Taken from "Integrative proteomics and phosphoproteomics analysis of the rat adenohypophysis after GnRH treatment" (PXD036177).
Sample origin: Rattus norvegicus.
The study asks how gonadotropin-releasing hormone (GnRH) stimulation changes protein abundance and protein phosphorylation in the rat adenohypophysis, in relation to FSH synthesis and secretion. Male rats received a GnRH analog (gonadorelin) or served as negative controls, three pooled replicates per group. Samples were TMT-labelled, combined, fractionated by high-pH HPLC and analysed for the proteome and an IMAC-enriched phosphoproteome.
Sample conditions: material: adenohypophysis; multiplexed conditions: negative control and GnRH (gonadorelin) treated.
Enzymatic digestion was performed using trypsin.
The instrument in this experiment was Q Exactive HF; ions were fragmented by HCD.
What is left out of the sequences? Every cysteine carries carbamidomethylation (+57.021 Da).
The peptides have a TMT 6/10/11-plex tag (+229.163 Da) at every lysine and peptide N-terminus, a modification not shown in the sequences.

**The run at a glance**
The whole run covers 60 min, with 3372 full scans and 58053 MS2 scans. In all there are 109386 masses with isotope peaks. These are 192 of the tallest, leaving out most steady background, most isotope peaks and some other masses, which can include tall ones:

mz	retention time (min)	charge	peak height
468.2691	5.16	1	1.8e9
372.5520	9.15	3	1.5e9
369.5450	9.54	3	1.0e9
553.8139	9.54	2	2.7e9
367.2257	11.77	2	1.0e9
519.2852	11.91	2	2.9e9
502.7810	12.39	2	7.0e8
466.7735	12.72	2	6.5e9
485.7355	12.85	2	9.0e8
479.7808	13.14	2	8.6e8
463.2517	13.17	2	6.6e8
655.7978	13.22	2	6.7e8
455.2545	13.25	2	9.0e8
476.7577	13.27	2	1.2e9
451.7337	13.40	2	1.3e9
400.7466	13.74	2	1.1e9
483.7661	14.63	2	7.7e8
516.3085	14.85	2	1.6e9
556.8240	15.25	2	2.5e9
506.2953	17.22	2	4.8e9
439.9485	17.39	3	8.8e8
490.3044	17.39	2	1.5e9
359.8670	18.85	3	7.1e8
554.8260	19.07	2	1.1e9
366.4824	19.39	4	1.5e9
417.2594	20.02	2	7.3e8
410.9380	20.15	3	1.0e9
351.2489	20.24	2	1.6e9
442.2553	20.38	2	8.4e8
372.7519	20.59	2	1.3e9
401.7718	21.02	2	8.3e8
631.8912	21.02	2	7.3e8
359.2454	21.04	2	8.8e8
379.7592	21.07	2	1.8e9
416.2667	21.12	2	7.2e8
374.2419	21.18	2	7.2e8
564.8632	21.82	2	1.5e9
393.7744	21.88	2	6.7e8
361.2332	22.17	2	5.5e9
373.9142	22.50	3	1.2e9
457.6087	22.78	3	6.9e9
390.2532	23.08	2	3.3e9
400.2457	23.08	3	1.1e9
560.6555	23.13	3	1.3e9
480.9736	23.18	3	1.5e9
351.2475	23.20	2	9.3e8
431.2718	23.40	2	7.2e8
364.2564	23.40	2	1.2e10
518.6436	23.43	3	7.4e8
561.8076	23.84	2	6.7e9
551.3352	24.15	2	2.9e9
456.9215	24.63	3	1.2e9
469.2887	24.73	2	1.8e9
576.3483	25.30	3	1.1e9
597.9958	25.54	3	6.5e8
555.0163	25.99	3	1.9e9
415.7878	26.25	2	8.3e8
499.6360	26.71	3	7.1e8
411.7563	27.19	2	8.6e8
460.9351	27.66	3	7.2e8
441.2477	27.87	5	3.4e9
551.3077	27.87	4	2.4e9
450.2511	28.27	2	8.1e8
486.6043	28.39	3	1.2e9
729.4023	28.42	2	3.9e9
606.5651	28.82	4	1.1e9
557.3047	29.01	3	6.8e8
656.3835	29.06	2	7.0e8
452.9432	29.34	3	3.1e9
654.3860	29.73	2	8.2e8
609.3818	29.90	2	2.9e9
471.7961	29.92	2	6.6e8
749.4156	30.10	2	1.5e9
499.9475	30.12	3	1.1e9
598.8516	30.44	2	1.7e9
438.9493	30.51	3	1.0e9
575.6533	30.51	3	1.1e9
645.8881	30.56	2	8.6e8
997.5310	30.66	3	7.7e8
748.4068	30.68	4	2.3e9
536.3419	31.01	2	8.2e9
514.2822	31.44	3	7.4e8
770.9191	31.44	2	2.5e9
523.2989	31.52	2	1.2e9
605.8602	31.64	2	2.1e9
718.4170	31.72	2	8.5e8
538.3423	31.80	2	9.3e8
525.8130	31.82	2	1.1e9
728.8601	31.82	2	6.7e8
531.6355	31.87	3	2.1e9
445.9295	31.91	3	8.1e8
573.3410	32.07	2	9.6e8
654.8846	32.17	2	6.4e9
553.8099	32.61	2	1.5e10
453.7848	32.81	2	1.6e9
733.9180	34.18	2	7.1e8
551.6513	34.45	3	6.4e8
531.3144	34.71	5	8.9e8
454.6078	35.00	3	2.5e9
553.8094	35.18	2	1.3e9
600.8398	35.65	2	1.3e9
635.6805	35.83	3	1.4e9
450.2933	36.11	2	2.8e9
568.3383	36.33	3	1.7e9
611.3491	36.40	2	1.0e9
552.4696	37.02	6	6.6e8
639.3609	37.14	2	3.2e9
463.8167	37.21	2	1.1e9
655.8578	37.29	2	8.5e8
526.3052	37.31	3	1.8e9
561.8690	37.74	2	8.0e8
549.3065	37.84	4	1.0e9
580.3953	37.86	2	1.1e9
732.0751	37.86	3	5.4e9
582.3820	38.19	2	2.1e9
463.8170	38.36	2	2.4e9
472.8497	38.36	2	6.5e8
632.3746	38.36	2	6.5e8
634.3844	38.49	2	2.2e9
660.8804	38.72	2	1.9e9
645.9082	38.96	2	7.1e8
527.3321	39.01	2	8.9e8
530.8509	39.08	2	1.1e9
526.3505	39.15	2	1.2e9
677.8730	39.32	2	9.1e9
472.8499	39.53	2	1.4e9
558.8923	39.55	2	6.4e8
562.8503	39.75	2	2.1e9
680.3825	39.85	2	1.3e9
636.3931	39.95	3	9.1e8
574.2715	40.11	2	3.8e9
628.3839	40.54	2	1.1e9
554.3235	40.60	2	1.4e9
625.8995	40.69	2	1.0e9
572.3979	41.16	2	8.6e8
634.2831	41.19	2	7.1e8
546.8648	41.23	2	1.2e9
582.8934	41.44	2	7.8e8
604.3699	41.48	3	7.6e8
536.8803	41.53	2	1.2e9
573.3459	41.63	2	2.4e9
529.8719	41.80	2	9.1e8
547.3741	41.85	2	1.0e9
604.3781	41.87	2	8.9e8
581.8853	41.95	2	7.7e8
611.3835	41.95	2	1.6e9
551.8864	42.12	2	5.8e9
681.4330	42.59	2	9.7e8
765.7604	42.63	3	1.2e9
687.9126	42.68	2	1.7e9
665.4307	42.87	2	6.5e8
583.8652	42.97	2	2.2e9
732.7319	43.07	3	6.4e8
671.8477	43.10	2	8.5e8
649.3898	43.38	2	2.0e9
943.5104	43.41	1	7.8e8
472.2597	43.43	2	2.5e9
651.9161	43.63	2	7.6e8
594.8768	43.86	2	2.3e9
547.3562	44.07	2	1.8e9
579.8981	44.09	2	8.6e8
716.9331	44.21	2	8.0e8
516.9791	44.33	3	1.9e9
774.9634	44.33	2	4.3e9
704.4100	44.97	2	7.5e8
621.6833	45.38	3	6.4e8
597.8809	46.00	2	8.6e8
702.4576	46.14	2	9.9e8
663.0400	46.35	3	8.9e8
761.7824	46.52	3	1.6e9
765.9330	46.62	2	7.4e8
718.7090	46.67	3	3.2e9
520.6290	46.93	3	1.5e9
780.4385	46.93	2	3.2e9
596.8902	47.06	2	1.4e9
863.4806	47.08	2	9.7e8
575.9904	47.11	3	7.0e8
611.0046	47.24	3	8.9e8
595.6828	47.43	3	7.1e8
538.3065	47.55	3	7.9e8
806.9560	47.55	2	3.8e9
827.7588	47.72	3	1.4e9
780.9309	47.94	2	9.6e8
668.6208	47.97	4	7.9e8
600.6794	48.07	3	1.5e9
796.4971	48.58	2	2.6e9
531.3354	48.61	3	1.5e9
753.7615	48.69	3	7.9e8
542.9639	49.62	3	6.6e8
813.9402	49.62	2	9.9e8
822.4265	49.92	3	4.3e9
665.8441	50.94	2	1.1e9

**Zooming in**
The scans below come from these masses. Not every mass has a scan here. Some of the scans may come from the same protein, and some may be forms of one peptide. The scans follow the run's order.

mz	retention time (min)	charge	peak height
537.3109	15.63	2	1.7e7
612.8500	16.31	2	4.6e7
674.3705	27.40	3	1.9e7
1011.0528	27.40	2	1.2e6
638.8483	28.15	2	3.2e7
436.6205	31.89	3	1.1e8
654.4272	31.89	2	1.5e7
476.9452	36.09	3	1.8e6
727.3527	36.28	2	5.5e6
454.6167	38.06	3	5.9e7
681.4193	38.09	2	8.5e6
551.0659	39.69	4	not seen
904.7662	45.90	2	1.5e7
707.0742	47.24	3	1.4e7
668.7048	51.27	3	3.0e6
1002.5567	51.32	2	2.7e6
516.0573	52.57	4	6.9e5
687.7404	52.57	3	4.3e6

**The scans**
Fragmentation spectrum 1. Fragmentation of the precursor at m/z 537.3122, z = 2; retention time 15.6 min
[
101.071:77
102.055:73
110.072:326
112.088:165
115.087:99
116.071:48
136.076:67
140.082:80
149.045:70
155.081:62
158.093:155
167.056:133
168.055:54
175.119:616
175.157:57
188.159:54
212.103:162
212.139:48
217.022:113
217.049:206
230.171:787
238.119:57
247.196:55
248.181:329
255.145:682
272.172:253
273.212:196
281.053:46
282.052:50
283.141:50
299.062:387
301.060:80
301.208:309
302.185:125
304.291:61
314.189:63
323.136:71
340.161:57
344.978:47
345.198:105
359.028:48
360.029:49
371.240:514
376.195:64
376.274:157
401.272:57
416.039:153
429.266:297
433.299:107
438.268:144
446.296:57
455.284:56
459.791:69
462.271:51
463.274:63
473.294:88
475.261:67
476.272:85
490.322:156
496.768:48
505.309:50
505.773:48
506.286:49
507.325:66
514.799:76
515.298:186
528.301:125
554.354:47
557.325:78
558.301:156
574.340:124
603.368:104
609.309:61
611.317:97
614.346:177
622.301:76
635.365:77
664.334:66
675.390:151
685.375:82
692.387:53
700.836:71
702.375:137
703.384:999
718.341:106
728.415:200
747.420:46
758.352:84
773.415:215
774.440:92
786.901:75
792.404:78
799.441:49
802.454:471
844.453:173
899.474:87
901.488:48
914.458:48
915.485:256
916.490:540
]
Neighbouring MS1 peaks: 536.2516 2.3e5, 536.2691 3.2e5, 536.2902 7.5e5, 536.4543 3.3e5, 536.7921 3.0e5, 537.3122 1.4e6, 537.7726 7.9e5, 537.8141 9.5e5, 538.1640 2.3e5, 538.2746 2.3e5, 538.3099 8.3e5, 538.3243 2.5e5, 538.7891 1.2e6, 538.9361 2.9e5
Suggested sequence: AATTEVPR, probability 99%
From: Armadillo repeat containing, X-linked 2 (Armcx2, A0A8I5ZLU9)
Labelled peaks: 102.055: E immonium, 112.088: R-NH3 immonium, 158.093: y1-NH3+, 175.119: y1+, 230.171: cleaved tag, 255.145: y2-NH3+, 272.172: y2+, 273.212: a1+, 301.208: b1+, 371.240: y3+, 455.284: b3-H2O+, 473.294: b3+, 528.301: precursor-H2O++, 574.340: b4+, 675.390: a5+, 685.375: b5-H2O+, 702.375: y6+, 703.384: b5+, 773.415: y7+, 802.454: b6+

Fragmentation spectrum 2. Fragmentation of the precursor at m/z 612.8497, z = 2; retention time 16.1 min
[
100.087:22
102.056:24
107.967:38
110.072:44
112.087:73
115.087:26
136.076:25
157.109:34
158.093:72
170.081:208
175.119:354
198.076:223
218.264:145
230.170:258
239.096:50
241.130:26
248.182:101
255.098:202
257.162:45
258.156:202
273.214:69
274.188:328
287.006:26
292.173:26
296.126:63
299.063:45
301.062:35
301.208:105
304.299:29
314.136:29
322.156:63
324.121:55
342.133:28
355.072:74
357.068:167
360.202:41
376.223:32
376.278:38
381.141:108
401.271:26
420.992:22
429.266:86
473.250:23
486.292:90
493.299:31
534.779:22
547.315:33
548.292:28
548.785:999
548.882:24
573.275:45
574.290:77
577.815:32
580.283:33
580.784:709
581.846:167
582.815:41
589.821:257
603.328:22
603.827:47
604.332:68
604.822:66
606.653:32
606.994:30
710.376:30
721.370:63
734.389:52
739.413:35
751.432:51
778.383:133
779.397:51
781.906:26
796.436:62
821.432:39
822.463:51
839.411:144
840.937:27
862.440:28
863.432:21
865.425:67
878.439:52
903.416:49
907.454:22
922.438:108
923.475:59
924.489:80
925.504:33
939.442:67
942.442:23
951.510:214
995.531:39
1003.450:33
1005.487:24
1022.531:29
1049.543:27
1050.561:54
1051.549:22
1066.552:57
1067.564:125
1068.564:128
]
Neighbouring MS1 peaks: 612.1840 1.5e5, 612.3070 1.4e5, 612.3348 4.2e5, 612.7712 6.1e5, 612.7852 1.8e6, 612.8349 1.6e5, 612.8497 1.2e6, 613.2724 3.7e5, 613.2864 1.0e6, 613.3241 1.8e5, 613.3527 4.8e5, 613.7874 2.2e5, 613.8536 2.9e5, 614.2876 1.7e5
Suggested sequence: AQGPPAAEVR, probability 99%
From: Ganglioside-induced differentiation-associated protein 1 (Gdap1, D4A5X7)
Labelled peaks: 102.056: E immonium, 112.087: R-NH3 immonium, 157.109: y1-H2O+, 158.093: y1-NH3+, 175.119: y1+, 230.170: cleaved tag, 257.162: y2-NH3+, 273.214: a1+, 274.188: y2+, 301.208: b1+, 401.271: a2+, 429.266: b2+, 486.292: b3+, 604.332: precursor-NH3++, 739.413: y7+, 751.432: b6+, 779.397: y8-NH3+, 796.436: y8+, 822.463: b7+, 907.454: y9-NH3+, 924.489: y9+, 951.510: b8+

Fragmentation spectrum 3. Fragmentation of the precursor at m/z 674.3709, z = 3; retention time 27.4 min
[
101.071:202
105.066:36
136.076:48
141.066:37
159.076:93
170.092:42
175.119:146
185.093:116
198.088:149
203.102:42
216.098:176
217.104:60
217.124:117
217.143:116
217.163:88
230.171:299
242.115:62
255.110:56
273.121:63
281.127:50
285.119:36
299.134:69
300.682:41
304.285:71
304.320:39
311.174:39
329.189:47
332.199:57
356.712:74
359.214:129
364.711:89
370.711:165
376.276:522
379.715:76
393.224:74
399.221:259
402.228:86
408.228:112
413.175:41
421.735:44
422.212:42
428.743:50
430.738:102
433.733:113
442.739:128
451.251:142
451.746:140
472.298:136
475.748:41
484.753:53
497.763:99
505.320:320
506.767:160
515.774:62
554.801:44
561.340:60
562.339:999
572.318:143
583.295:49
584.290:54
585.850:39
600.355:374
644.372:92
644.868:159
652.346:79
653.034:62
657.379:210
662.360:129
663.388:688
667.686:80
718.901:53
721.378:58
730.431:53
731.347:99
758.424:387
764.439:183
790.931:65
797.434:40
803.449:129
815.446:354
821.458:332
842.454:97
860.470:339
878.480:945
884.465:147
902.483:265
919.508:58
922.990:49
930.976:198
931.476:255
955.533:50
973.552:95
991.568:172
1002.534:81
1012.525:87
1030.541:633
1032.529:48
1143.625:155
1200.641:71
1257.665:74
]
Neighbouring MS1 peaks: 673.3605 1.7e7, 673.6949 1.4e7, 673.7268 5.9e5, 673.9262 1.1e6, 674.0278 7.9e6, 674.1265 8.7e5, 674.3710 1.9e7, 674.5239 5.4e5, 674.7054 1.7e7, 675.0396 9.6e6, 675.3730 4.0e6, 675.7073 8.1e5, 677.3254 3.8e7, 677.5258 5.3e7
Suggested sequence: ELQGTGSQLGGTTGEK, probability 99%
From: Translation initiation factor eIF2B subunit delta (Eif2b4, Q63186)
Labelled peaks: 101.071: Q immonium, 141.066: internal-GT-H2O, 159.076: internal-GT, 185.093: internal-TT-H2O, 198.088: internal-SQ-H2O, 203.102: internal-TT, 216.098: internal-SQ, 230.171: cleaved tag, 255.110: internal-GSQ-H2O, 273.121: internal-GSQ, 332.199: y4++, 359.214: b1+, 376.276: y1+, 402.228: y6-H2O++, 430.738: y7-H2O++, 472.298: b2+, 505.320: y2+, 562.339: y3+, 600.355: b3+, 657.379: b4+, 663.388: y4+, 730.431: a5+, 758.424: b5+, 764.439: y5+, 797.434: b6-H2O+, 803.449: y6-H2O+, 815.446: b6+, 821.458: y6+, 860.470: y7-H2O+, 878.480: y7+, 884.465: b7-H2O+, 902.483: b7+, 973.552: y8-H2O+, 991.568: y8+, 1012.525: b8-H2O+, 1030.541: b8+, 1143.625: b9+, 1200.641: b10+, 1257.665: b11+

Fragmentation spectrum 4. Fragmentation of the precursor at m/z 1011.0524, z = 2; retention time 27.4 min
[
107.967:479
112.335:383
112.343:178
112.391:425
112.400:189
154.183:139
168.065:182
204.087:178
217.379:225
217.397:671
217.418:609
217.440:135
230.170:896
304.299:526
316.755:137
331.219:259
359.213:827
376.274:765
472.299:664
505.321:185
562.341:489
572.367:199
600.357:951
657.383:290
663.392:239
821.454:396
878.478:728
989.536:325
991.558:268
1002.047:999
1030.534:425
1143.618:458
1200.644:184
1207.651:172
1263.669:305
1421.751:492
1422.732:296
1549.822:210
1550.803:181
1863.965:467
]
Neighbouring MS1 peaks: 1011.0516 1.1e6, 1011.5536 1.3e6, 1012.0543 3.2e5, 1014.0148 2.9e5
The same neutral mass as scan 3, at another charge and at about the same time. The peaks in common include scan 3's b10+, y1+, y2+, y3+, y4+, y6+, y7+ and y8+.
Suggested sequence: ELQGTGSQLGGTTGEK, probability 99%
From: Translation initiation factor eIF2B subunit delta (Eif2b4, Q63186)
Labelled peaks: 230.170: cleaved tag, 331.219: a1+, 359.213: b1+, 376.274: y1+, 472.299: b2+, 505.321: y2+, 562.341: y3+, 572.367: a3+, 600.357: b3+, 657.383: b4+, 663.392: y4+, 821.454: y6+, 878.478: y7+, 991.558: y8+, 1002.047: precursor-H2O++, 1030.534: b8+, 1143.618: b9+, 1200.644: b10+, 1263.669: y11+, 1421.751: y13+, 1549.822: y14+

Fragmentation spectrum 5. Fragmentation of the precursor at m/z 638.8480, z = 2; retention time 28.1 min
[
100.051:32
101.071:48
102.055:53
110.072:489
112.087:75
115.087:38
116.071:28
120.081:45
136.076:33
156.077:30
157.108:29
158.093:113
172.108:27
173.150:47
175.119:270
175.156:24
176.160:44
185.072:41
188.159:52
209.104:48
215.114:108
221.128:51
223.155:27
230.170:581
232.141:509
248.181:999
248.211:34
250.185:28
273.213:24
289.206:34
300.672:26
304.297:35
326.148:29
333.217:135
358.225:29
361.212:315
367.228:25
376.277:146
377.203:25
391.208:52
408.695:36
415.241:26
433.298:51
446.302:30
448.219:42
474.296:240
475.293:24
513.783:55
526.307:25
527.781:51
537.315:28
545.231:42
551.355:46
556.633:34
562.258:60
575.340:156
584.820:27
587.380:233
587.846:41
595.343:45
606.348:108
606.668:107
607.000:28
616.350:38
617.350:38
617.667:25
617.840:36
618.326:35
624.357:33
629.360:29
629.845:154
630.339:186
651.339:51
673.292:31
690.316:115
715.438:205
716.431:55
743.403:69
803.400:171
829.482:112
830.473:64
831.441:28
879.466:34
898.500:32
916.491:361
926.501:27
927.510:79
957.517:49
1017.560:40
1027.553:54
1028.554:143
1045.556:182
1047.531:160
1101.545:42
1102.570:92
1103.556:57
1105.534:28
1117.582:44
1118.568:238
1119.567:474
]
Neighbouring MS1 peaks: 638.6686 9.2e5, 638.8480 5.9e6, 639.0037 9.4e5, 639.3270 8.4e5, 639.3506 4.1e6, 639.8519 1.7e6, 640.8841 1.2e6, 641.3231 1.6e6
Suggested sequence: MLLQNSEGR, probability 99%
From: U5 small nuclear ribonucleoprotein 200 kDa helicase (Snrnp200, F1LNJ2)
Labelled peaks: 101.071: Q immonium, 102.055: E immonium, 112.087: R-NH3 immonium, 157.108: y1-H2O+, 158.093: y1-NH3+, 175.119: y1+, 215.114: y2-NH3+, 230.170: cleaved tag, 232.141: y2+, 333.217: a1+, 361.212: b1+, 446.302: a2+, 448.219: y4+, 474.296: b2+, 545.231: y5-NH3+, 562.258: y5+, 587.380: b3+, 629.845: precursor-H2O++, 630.339: precursor-NH3++, 673.292: y6-NH3+, 690.316: y6+, 715.438: b4+, 803.400: y7+, 829.482: b5+, 898.500: b6-H2O+, 916.491: y8+, 1017.560: a7+, 1027.553: b7-H2O+, 1045.556: b7+, 1102.570: b8+

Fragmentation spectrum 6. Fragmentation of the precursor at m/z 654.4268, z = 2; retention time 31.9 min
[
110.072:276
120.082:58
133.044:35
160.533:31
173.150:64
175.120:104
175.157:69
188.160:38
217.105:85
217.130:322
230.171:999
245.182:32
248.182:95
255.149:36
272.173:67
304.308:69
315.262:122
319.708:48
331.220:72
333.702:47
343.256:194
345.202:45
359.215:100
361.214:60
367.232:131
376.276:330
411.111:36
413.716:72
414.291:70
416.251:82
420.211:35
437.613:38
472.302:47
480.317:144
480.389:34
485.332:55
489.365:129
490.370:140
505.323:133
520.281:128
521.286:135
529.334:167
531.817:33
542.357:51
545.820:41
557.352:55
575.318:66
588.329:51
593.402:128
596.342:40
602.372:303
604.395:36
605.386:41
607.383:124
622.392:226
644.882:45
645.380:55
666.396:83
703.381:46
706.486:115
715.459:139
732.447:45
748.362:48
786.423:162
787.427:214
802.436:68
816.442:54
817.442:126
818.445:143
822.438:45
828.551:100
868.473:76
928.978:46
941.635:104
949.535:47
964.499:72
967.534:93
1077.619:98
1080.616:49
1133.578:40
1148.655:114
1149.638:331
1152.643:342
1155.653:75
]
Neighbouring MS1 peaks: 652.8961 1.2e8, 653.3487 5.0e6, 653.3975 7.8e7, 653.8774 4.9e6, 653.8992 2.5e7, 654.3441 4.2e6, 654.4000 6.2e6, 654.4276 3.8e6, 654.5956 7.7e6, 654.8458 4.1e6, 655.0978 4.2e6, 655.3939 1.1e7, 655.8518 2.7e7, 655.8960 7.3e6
Suggested sequence: HLILPEK, probability 99%
From: U5 small nuclear ribonucleoprotein 200 kDa helicase (Snrnp200, F1LNJ2)
Labelled peaks: 110.072: H immonium, 230.171: cleaved tag, 367.232: b1+, 376.276: y1+, 480.317: b2+, 505.323: y2+, 593.402: b3+, 602.372: y3+, 706.486: b4+, 715.459: y4+, 828.551: y5+, 941.635: y6+

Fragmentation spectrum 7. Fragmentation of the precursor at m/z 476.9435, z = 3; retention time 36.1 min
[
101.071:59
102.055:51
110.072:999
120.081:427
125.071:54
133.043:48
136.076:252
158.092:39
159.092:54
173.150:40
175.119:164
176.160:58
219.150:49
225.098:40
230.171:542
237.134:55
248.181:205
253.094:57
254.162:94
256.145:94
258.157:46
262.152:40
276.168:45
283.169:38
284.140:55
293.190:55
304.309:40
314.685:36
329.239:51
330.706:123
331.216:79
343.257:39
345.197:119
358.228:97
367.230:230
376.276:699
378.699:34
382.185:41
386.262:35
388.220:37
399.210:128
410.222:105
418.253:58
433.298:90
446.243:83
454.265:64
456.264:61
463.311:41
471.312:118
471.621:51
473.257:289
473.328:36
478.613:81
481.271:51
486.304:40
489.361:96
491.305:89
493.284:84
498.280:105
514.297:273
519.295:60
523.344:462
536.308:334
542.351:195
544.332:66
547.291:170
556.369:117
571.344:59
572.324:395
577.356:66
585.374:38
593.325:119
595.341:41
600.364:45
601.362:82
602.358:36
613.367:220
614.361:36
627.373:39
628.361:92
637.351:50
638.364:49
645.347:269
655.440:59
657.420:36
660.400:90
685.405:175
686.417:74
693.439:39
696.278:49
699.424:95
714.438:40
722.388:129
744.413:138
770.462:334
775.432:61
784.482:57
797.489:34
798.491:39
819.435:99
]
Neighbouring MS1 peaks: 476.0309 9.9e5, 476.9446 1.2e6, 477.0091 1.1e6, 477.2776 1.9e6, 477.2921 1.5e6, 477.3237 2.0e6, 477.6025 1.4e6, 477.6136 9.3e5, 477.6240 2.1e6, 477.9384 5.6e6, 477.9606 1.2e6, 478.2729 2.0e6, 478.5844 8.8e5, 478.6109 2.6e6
Suggested sequence: N[Deamidated]QVLVFVHSR, probability 95%
From: U5 small nuclear ribonucleoprotein 200 kDa helicase (Snrnp200, F1LNJ2)
Labelled peaks: 101.071: Q immonium, 110.072: H immonium, 120.081: F immonium, 158.092: y1-NH3+, 175.119: y1+, 230.171: cleaved tag, 262.152: y2+, 345.197: b1+, 382.185: y3-NH3+, 399.210: y3+, 473.257: b2+, 498.280: y4+, 544.332: a3+, 572.324: b3+, 645.347: y5+, 685.405: b4+, 744.413: y6+, 784.482: b5+

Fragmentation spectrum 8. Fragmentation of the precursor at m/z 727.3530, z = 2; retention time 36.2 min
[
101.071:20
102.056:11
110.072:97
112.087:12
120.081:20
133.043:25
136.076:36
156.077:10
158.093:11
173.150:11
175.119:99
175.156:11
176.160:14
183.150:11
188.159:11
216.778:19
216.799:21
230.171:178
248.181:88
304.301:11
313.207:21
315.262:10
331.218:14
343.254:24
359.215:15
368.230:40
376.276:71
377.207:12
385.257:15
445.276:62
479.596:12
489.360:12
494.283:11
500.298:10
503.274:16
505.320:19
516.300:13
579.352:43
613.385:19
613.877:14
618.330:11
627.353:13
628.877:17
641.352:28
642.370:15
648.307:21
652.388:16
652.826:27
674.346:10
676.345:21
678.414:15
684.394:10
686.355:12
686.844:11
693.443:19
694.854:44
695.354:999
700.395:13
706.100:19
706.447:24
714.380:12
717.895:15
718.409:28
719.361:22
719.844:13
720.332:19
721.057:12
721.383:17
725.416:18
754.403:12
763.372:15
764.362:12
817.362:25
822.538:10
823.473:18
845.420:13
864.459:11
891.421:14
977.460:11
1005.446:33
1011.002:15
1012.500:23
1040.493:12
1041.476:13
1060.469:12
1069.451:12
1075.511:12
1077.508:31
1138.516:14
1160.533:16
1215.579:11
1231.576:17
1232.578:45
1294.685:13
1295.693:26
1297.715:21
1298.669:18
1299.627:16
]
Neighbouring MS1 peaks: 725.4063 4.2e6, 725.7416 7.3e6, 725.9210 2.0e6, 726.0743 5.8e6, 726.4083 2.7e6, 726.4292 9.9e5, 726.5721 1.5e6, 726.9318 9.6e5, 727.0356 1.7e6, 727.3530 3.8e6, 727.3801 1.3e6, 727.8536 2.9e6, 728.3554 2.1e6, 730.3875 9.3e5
Suggested sequence: M[Oxidation]WQSMCPLR, probability 90%
From: U5 small nuclear ribonucleoprotein 200 kDa helicase (Snrnp200, F1LNJ2)
Labelled peaks: 101.071: Q immonium, 112.087: R-NH3 immonium, 133.043: C(cam) immonium, 158.093: y1-NH3+, 175.119: y1+, 230.171: cleaved tag, 368.230: y3-NH3+, 377.207: b1+, 385.257: y3+, 695.354: precursor-CH4SO++, 714.380: b4-CH4SO+, 845.420: b5-CH4SO+, 891.421: y7+, 1005.446: b6-CH4SO+, 1060.469: y8-NH3+, 1069.451: b6+, 1077.508: y8+

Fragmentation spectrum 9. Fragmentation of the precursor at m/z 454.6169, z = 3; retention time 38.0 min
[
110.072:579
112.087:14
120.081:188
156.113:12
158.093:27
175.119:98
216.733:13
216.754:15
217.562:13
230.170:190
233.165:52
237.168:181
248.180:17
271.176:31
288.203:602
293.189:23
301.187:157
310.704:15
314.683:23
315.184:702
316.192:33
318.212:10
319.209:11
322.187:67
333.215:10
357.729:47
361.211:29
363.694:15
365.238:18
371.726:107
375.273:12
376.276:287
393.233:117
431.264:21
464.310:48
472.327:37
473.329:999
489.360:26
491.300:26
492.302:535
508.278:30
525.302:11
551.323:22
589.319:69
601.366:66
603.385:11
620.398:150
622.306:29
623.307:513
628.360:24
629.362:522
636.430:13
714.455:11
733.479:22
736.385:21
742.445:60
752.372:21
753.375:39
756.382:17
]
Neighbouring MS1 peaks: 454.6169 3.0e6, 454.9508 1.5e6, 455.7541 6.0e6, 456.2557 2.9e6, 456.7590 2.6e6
Suggested sequence: YVHLFPK, probability 99%
From: U5 small nuclear ribonucleoprotein 200 kDa helicase (Snrnp200, F1LNJ2)
Labelled peaks: 110.072: H immonium, 120.081: F immonium, 230.170: cleaved tag, 237.168: y2++, 310.704: y3++, 315.184: b3++, 365.238: a1+, 371.726: b4++, 376.276: y1+, 393.233: b1+, 464.310: a2+, 473.329: y2+, 492.302: b2+, 601.366: a3+, 620.398: y3+, 629.362: b3+, 714.455: a4+, 733.479: y4+, 742.445: b4+

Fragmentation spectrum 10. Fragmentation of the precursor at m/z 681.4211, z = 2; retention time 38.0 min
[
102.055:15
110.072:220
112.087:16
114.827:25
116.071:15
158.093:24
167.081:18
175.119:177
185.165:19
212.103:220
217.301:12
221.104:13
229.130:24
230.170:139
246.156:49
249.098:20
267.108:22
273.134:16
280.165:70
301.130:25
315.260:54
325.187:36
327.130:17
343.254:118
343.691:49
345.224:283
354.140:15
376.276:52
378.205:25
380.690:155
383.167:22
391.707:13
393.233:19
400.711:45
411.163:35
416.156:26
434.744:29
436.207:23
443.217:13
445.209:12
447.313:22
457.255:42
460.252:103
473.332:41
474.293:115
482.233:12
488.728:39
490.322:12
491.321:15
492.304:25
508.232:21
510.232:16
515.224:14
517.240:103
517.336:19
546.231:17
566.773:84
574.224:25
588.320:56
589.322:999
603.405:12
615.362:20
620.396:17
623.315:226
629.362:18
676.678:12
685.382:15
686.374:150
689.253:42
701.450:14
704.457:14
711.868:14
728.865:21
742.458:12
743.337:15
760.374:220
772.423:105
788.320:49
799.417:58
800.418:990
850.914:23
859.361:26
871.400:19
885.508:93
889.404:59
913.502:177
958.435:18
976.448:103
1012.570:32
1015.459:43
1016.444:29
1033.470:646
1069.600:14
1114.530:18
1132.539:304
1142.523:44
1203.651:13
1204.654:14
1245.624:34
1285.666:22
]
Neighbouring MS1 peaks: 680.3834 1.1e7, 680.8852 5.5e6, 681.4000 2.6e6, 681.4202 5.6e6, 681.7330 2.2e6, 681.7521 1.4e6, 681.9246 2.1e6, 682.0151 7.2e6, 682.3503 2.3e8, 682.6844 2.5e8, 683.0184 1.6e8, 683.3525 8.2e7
The same neutral mass as scan 9, in a different charge state and at about the same time. Recurring here: that scan's b1+, b2+, b3+, b4+, y1+, y2+ and y3+.
Suggested sequence: YVHLFPK, probability 90%
From: U5 small nuclear ribonucleoprotein 200 kDa helicase (Snrnp200, F1LNJ2)
Labelled peaks: 110.072: H immonium, 230.170: cleaved tag, 376.276: y1+, 393.233: b1+, 473.332: y2+, 474.293: b2-H2O+, 492.304: b2+, 620.396: y3+, 629.362: b3+, 742.458: b4+
Probably mixed in: IMDPNIVGSEHYDVAR/3 at m/z 682.35, with 175.119: y1+, 246.156: y2+, 345.224: y3+, 460.252: y4+, 589.322: b3+, 623.315: y5+, 686.374: b4+, 760.374: y6+, 800.418: b5+, 913.502: b6+, 976.448: y8+, 1012.570: b7+, 1033.470: y9+, 1069.600: b8+, 1132.539: y10+, 1245.624: y11+, 1285.666: b10+

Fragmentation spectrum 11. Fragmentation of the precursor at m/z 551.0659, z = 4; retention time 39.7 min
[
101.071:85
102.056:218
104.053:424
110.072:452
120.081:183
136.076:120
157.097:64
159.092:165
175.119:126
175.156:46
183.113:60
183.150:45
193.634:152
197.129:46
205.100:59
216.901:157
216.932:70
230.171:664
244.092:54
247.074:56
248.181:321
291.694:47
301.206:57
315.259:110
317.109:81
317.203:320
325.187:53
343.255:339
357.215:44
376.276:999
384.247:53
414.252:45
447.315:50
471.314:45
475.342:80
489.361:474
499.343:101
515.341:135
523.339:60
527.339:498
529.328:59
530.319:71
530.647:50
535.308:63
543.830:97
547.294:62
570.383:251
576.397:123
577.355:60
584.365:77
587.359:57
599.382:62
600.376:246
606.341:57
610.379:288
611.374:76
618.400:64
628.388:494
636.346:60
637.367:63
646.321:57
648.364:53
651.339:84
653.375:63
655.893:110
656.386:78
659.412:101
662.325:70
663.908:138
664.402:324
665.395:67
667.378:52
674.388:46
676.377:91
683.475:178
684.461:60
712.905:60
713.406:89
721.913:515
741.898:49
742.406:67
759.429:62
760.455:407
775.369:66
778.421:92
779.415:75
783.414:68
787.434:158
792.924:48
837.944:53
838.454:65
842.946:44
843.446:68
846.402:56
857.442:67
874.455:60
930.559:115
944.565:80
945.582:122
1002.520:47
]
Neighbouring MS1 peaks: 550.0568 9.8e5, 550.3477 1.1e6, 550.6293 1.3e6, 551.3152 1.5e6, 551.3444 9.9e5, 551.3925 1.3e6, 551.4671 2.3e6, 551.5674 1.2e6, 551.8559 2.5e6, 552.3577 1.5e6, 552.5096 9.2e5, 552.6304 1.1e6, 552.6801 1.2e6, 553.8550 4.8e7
Suggested sequence: SPLTMDQIRPNTELK, probability 99%
From: Ubiquitin conjugation factor E4 A (Ube4a, Q6P7A2)
Labelled peaks: 101.071: Q immonium, 102.056: E immonium, 104.053: M immonium, 230.171: cleaved tag, 244.092: internal-DQ, 247.074: internal-MD, 317.203: b1+, 376.276: y1+, 414.252: b2+, 489.361: y2+, 499.343: a3+, 527.339: b3+, 535.308: y7-NH3++, 543.830: y7++, 600.376: y8++, 610.379: b4-H2O+, 618.400: y3+, 628.388: b4+, 636.346: b9++, 655.893: y9-NH3++, 664.402: y9++, 676.377: b10-NH3++, 712.905: y10-H2O++, 713.406: y10-NH3++, 721.913: y10++, 741.898: b11++, 742.406: b11++ 13C, 759.429: b5+, 778.421: y11-H2O++, 783.414: b12-H2O++, 787.434: y11++, 837.944: y12++, 874.455: b6+, 930.559: y6+, 1002.520: b7+

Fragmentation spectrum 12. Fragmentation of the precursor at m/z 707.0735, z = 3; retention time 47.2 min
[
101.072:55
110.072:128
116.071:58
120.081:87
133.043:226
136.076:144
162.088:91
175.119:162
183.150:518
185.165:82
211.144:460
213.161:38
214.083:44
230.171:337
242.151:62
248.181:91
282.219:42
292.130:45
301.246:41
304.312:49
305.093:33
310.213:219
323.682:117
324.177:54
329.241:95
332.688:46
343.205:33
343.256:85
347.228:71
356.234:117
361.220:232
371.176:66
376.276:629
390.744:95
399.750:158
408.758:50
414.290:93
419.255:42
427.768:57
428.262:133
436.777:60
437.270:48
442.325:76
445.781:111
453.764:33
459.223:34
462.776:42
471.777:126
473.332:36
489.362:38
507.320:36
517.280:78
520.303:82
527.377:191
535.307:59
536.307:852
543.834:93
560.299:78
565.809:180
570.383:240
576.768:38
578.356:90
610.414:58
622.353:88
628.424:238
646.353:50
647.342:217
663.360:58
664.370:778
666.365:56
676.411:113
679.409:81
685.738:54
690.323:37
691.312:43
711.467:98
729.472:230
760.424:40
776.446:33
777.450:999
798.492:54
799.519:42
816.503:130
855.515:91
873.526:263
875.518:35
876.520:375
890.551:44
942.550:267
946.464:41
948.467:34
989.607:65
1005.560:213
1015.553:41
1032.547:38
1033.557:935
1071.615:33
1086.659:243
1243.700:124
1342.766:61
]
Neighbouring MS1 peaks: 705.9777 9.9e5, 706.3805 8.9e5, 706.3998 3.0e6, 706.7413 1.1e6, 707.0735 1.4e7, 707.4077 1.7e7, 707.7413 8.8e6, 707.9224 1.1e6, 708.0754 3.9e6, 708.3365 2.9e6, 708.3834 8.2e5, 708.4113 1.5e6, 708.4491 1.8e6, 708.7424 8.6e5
Suggested sequence: LALTTSGCPLVIQCK, probability 99%
From: Phosphatidylinositol-3,5-bisphosphate 3-phosphatase MTMR6 (Mtmr6, A0A0G2JXT6)
Labelled peaks: 101.072: Q immonium, 133.043: C(cam) immonium, 183.150: internal-PL-CO, 185.165: internal-LV-CO, 211.144: internal-PL, 213.161: internal-LV, 230.171: cleaved tag, 242.151: internal-IQ, 305.093: internal-SGC, 310.213: internal-PLV, 324.177: y3-NH3++, 332.688: y3++, 343.256: b1+, 371.176: internal-CPL, 376.276: y1+, 414.290: b2+, 527.377: b3+, 536.307: y2+, 543.834: y7++, 610.414: b4-H2O+, 628.424: b4+, 646.353: y3-H2O+, 647.342: y3-NH3+, 664.370: y3+, 711.467: b5-H2O+, 729.472: b5+, 760.424: y4-NH3+, 777.450: y4+, 798.492: b6-H2O+, 816.503: b6+, 855.515: b7-H2O+, 873.526: b7+, 876.520: y5+, 989.607: y6+, 1005.560: a8+, 1015.553: b8-H2O+, 1033.557: b8+, 1086.659: y7+, 1243.700: b10+, 1342.766: b11+

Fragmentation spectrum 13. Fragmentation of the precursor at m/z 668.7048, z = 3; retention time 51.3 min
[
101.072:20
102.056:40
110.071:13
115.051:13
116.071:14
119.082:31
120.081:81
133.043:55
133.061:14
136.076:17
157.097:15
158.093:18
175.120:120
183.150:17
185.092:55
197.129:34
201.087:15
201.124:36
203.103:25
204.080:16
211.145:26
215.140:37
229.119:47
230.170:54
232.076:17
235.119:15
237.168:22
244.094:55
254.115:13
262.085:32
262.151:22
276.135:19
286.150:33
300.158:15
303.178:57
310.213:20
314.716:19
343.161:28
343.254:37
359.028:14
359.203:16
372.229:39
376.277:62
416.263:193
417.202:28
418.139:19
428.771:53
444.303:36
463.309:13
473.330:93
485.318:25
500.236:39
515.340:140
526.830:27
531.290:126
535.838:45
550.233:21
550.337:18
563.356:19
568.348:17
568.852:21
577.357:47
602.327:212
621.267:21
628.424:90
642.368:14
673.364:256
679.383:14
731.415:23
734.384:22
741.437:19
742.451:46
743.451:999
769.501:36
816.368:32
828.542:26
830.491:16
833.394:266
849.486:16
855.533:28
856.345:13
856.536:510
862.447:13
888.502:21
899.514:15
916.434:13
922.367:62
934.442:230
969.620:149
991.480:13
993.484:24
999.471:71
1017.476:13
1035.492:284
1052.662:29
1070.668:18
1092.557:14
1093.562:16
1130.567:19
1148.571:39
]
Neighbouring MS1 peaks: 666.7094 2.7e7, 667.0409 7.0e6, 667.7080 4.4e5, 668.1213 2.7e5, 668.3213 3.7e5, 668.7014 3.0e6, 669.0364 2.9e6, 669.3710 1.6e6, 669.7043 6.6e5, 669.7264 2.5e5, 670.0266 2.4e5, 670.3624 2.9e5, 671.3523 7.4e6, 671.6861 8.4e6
Suggested sequence: LTAIDILTTCAADIQR, probability 99%
From: U5 small nuclear ribonucleoprotein 200 kDa helicase (Snrnp200, F1LNJ2)
Labelled peaks: 101.072: Q immonium, 133.043: C(cam) immonium, 158.093: y1-NH3+, 175.120: y1+, 185.092: internal-TT-H2O, 197.129: internal-LT-H2O, 201.124: internal-ID-CO, 203.103: internal-TT, 204.080: internal-CA-CO, 215.140: internal-LT, 229.119: internal-ID, 230.170: cleaved tag, 232.076: internal-CA, 262.085: internal-TC, 286.150: y2-NH3+, 300.158: internal-AID, 303.178: y2+, 343.254: b1+, 416.263: y3+, 417.202: y7++, 418.139: internal-CAAD, 444.303: b2+, 515.340: b3+, 531.290: y4+, 602.327: y5+, 628.424: b4+, 673.364: y6+, 743.451: b5+, 816.368: y7-NH3+, 828.542: a6+, 833.394: y7+, 856.536: b6+, 916.434: y8-H2O+, 934.442: y8+, 969.620: b7+, 1017.476: y9-H2O+, 1035.492: y9+, 1052.662: b8-H2O+, 1070.668: b8+, 1130.567: y10-H2O+, 1148.571: y10+

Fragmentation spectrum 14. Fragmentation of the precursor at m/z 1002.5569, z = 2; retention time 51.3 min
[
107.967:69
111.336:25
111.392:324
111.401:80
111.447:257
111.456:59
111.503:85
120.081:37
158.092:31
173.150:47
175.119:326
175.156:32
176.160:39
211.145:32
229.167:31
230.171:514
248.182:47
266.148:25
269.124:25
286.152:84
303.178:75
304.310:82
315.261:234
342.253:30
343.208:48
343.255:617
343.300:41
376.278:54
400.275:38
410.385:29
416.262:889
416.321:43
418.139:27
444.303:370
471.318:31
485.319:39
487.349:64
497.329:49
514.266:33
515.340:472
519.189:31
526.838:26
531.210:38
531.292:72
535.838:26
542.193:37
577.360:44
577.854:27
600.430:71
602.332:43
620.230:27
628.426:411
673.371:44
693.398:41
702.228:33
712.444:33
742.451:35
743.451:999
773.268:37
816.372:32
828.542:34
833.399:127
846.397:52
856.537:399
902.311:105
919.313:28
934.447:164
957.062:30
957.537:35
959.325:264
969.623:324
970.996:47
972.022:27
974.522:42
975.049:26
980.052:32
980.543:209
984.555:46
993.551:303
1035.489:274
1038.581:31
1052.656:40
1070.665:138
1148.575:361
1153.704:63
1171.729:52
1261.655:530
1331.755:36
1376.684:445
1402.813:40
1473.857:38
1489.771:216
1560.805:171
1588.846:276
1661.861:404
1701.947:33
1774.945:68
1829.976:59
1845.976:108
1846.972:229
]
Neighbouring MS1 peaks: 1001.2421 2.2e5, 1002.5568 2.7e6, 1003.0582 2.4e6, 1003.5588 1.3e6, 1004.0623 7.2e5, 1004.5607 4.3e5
The same neutral mass as scan 13, in a different charge state and at about the same time. The peaks in common include that scan's y3+, y4+, y5+, y6+, y7+, y8+, y9+ and y10+.
Suggested sequence: LTAIDILTTCAADIQR, probability 99%
From: U5 small nuclear ribonucleoprotein 200 kDa helicase (Snrnp200, F1LNJ2)
Labelled peaks: 158.092: y1-NH3+, 175.119: y1+, 230.171: cleaved tag, 286.152: y2-NH3+, 303.178: y2+, 315.261: a1+, 343.255: b1+, 416.262: y3+, 418.139: internal-CAAD, 444.303: b2+, 487.349: a3+, 497.329: b3-H2O+, 514.266: y4-NH3+, 515.340: b3+, 531.292: y4+, 600.430: a4+, 602.332: y5+, 628.426: b4+, 673.371: y6+, 743.451: b5+, 816.372: y7-NH3+, 828.542: a6+, 833.399: y7+, 856.537: b6+, 934.447: y8+, 969.623: b7+, 993.551: precursor-H2O++, 1035.489: y9+, 1052.656: b8-H2O+, 1070.665: b8+, 1148.575: y10+, 1153.704: b9-H2O+, 1171.729: b9+, 1261.655: y11+, 1331.755: b10+, 1376.684: y12+, 1489.771: y13+, 1560.805: y14+, 1588.846: b13+, 1661.861: y15+, 1701.947: b14+, 1829.976: b15+

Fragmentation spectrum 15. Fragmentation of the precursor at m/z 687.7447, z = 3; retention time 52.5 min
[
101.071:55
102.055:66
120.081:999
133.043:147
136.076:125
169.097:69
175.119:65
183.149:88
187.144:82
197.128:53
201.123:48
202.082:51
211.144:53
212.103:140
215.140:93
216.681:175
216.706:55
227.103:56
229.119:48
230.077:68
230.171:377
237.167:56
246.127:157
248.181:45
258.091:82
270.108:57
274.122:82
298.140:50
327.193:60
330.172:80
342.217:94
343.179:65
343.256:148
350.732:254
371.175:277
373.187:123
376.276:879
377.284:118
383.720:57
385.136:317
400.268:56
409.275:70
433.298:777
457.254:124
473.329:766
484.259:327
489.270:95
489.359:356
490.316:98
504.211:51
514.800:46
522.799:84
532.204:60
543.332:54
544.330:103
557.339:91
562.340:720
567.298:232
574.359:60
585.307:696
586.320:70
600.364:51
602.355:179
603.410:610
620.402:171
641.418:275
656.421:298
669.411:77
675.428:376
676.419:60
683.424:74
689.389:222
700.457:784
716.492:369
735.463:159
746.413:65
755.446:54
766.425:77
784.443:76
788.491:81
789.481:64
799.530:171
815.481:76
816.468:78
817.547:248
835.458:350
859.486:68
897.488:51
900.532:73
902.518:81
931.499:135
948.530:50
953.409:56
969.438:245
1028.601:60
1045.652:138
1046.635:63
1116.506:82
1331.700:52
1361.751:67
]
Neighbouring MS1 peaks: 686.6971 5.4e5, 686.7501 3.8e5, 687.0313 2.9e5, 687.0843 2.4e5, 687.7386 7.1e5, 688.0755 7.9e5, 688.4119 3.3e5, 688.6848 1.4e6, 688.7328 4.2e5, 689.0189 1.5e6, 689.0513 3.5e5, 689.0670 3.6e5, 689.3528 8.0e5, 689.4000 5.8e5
Suggested sequence: IFLITLDNSDPNLK, probability 90%
From: Ubiquitin conjugation factor E4 A (Ube4a, Q6P7A2)
Labelled peaks: 120.081: F immonium, 230.171: cleaved tag, 342.217: y4-NH3++, 343.256: b1+, 350.732: y4++, 376.276: y1+, 489.359: y2+, 490.316: b2+, 603.410: b3+, 683.424: y4-NH3+, 700.457: y4+, 716.492: b4+, 799.530: b5-H2O+, 815.481: y5+, 817.547: b5+, 902.518: y6+, 1045.652: b7+, 1361.751: b10+

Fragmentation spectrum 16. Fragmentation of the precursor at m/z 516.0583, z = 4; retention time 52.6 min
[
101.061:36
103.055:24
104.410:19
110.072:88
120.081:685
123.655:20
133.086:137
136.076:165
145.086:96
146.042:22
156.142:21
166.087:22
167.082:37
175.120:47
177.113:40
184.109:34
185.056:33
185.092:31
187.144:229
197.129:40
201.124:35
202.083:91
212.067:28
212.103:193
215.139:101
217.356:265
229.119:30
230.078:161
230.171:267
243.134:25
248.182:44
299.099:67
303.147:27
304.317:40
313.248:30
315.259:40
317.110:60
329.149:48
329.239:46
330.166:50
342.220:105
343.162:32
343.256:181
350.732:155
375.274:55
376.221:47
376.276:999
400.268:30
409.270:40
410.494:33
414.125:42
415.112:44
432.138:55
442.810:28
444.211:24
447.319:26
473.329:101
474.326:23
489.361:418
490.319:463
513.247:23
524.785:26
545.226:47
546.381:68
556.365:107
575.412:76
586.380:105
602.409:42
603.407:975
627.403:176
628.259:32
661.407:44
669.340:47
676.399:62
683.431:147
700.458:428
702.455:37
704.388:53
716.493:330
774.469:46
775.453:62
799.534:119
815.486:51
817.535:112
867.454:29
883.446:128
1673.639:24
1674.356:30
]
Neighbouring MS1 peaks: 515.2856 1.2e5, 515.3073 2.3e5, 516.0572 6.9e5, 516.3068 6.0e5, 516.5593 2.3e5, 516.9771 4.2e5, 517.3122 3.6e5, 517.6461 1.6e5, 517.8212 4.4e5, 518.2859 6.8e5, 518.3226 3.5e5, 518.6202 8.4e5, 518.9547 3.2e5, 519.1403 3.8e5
Same neutral mass as scan 15, in a different charge state and at about the same time. Shared peaks include that scan's b3+, b4+, b5+, y1+, y2+, y4+, y4++ and y5+.
Suggested sequence: IFLITLDNSDPNLK, probability 99%
From: Ubiquitin conjugation factor E4 A (Ube4a, Q6P7A2)
Labelled peaks: 120.081: F immonium, 184.109: internal-PN-CO, 187.144: internal-IT-CO, 197.129: internal-IT-H2O, 201.124: internal-LD-CO, 202.083: internal-NS, 212.103: internal-PN, 215.139: internal-IT, 229.119: internal-LD, 230.078: internal-DN, 230.171: cleaved tag, 299.099: internal-DNS-H2O, 315.259: a1+, 317.110: internal-DNS, 330.166: internal-TLD, 342.220: y4-NH3++, 343.162: internal-LDN, 343.256: b1+, 350.732: y4++, 376.276: y1+, 432.138: internal-DNSD, 444.211: internal-TLDN, 489.361: y2+, 490.319: b2+, 575.412: a3+, 586.380: y3-NH3+, 603.407: b3+, 683.431: y4-NH3+, 700.458: y4+, 716.493: b4+, 799.534: b5-H2O+, 815.486: y5+, 817.535: b5+
Probably mixed in: VINAFNDGLK/3 at m/z 516.98, with 546.381: y3+, 556.365: b3+, 627.403: b4+, 661.407: y4+, 774.469: b5+, 775.453: y5+

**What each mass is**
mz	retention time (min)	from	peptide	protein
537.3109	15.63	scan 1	AATTEVPR	Armcx2
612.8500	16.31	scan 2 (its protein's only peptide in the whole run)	AQGPPAAEVR	Gdap1 (rests on one peptide)
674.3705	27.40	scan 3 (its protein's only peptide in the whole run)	ELQGTGSQLGGTTGEK	Eif2b4 (rests on one peptide)
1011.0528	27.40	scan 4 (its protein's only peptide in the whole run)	ELQGTGSQLGGTTGEK	Eif2b4 (rests on one peptide)
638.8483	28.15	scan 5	MLLQNSEGR	Snrnp200
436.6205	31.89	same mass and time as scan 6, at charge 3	HLILPEK	Snrnp200
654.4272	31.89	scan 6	HLILPEK	Snrnp200
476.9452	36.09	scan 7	N[Deamidated]QVLVFVHSR	Snrnp200
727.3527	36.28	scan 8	M[Oxidation]WQSMCPLR	Snrnp200
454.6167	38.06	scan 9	YVHLFPK	Snrnp200
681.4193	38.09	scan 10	YVHLFPK	Snrnp200
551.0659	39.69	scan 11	SPLTMDQIRPNTELK	Ube4a
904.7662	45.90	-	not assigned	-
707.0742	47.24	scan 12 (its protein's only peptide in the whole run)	LALTTSGCPLVIQCK	Mtmr6 (rests on one peptide)
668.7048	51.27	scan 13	LTAIDILTTCAADIQR	Snrnp200
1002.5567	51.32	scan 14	LTAIDILTTCAADIQR	Snrnp200
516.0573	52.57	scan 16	IFLITLDNSDPNLK	Ube4a
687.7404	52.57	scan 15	IFLITLDNSDPNLK	Ube4a

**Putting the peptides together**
- Scans 5, 6, 7, 8, 9, 10, 13 and 14: 6 peptides of U5 small nuclear ribonucleoprotein 200 kDa helicase (Snrnp200, F1LNJ2). These scans cover residues 719-728, 1122-1130, 1177-1183, 1291-1297, 1370-1378 and 1574-1589 of its 2139 residues.
- Scans 11, 15 and 16: 2 peptides of Ubiquitin conjugation factor E4 A (Ube4a, Q6P7A2). These scans cover residues 91-104 and 1034-1048 of its 1066 residues.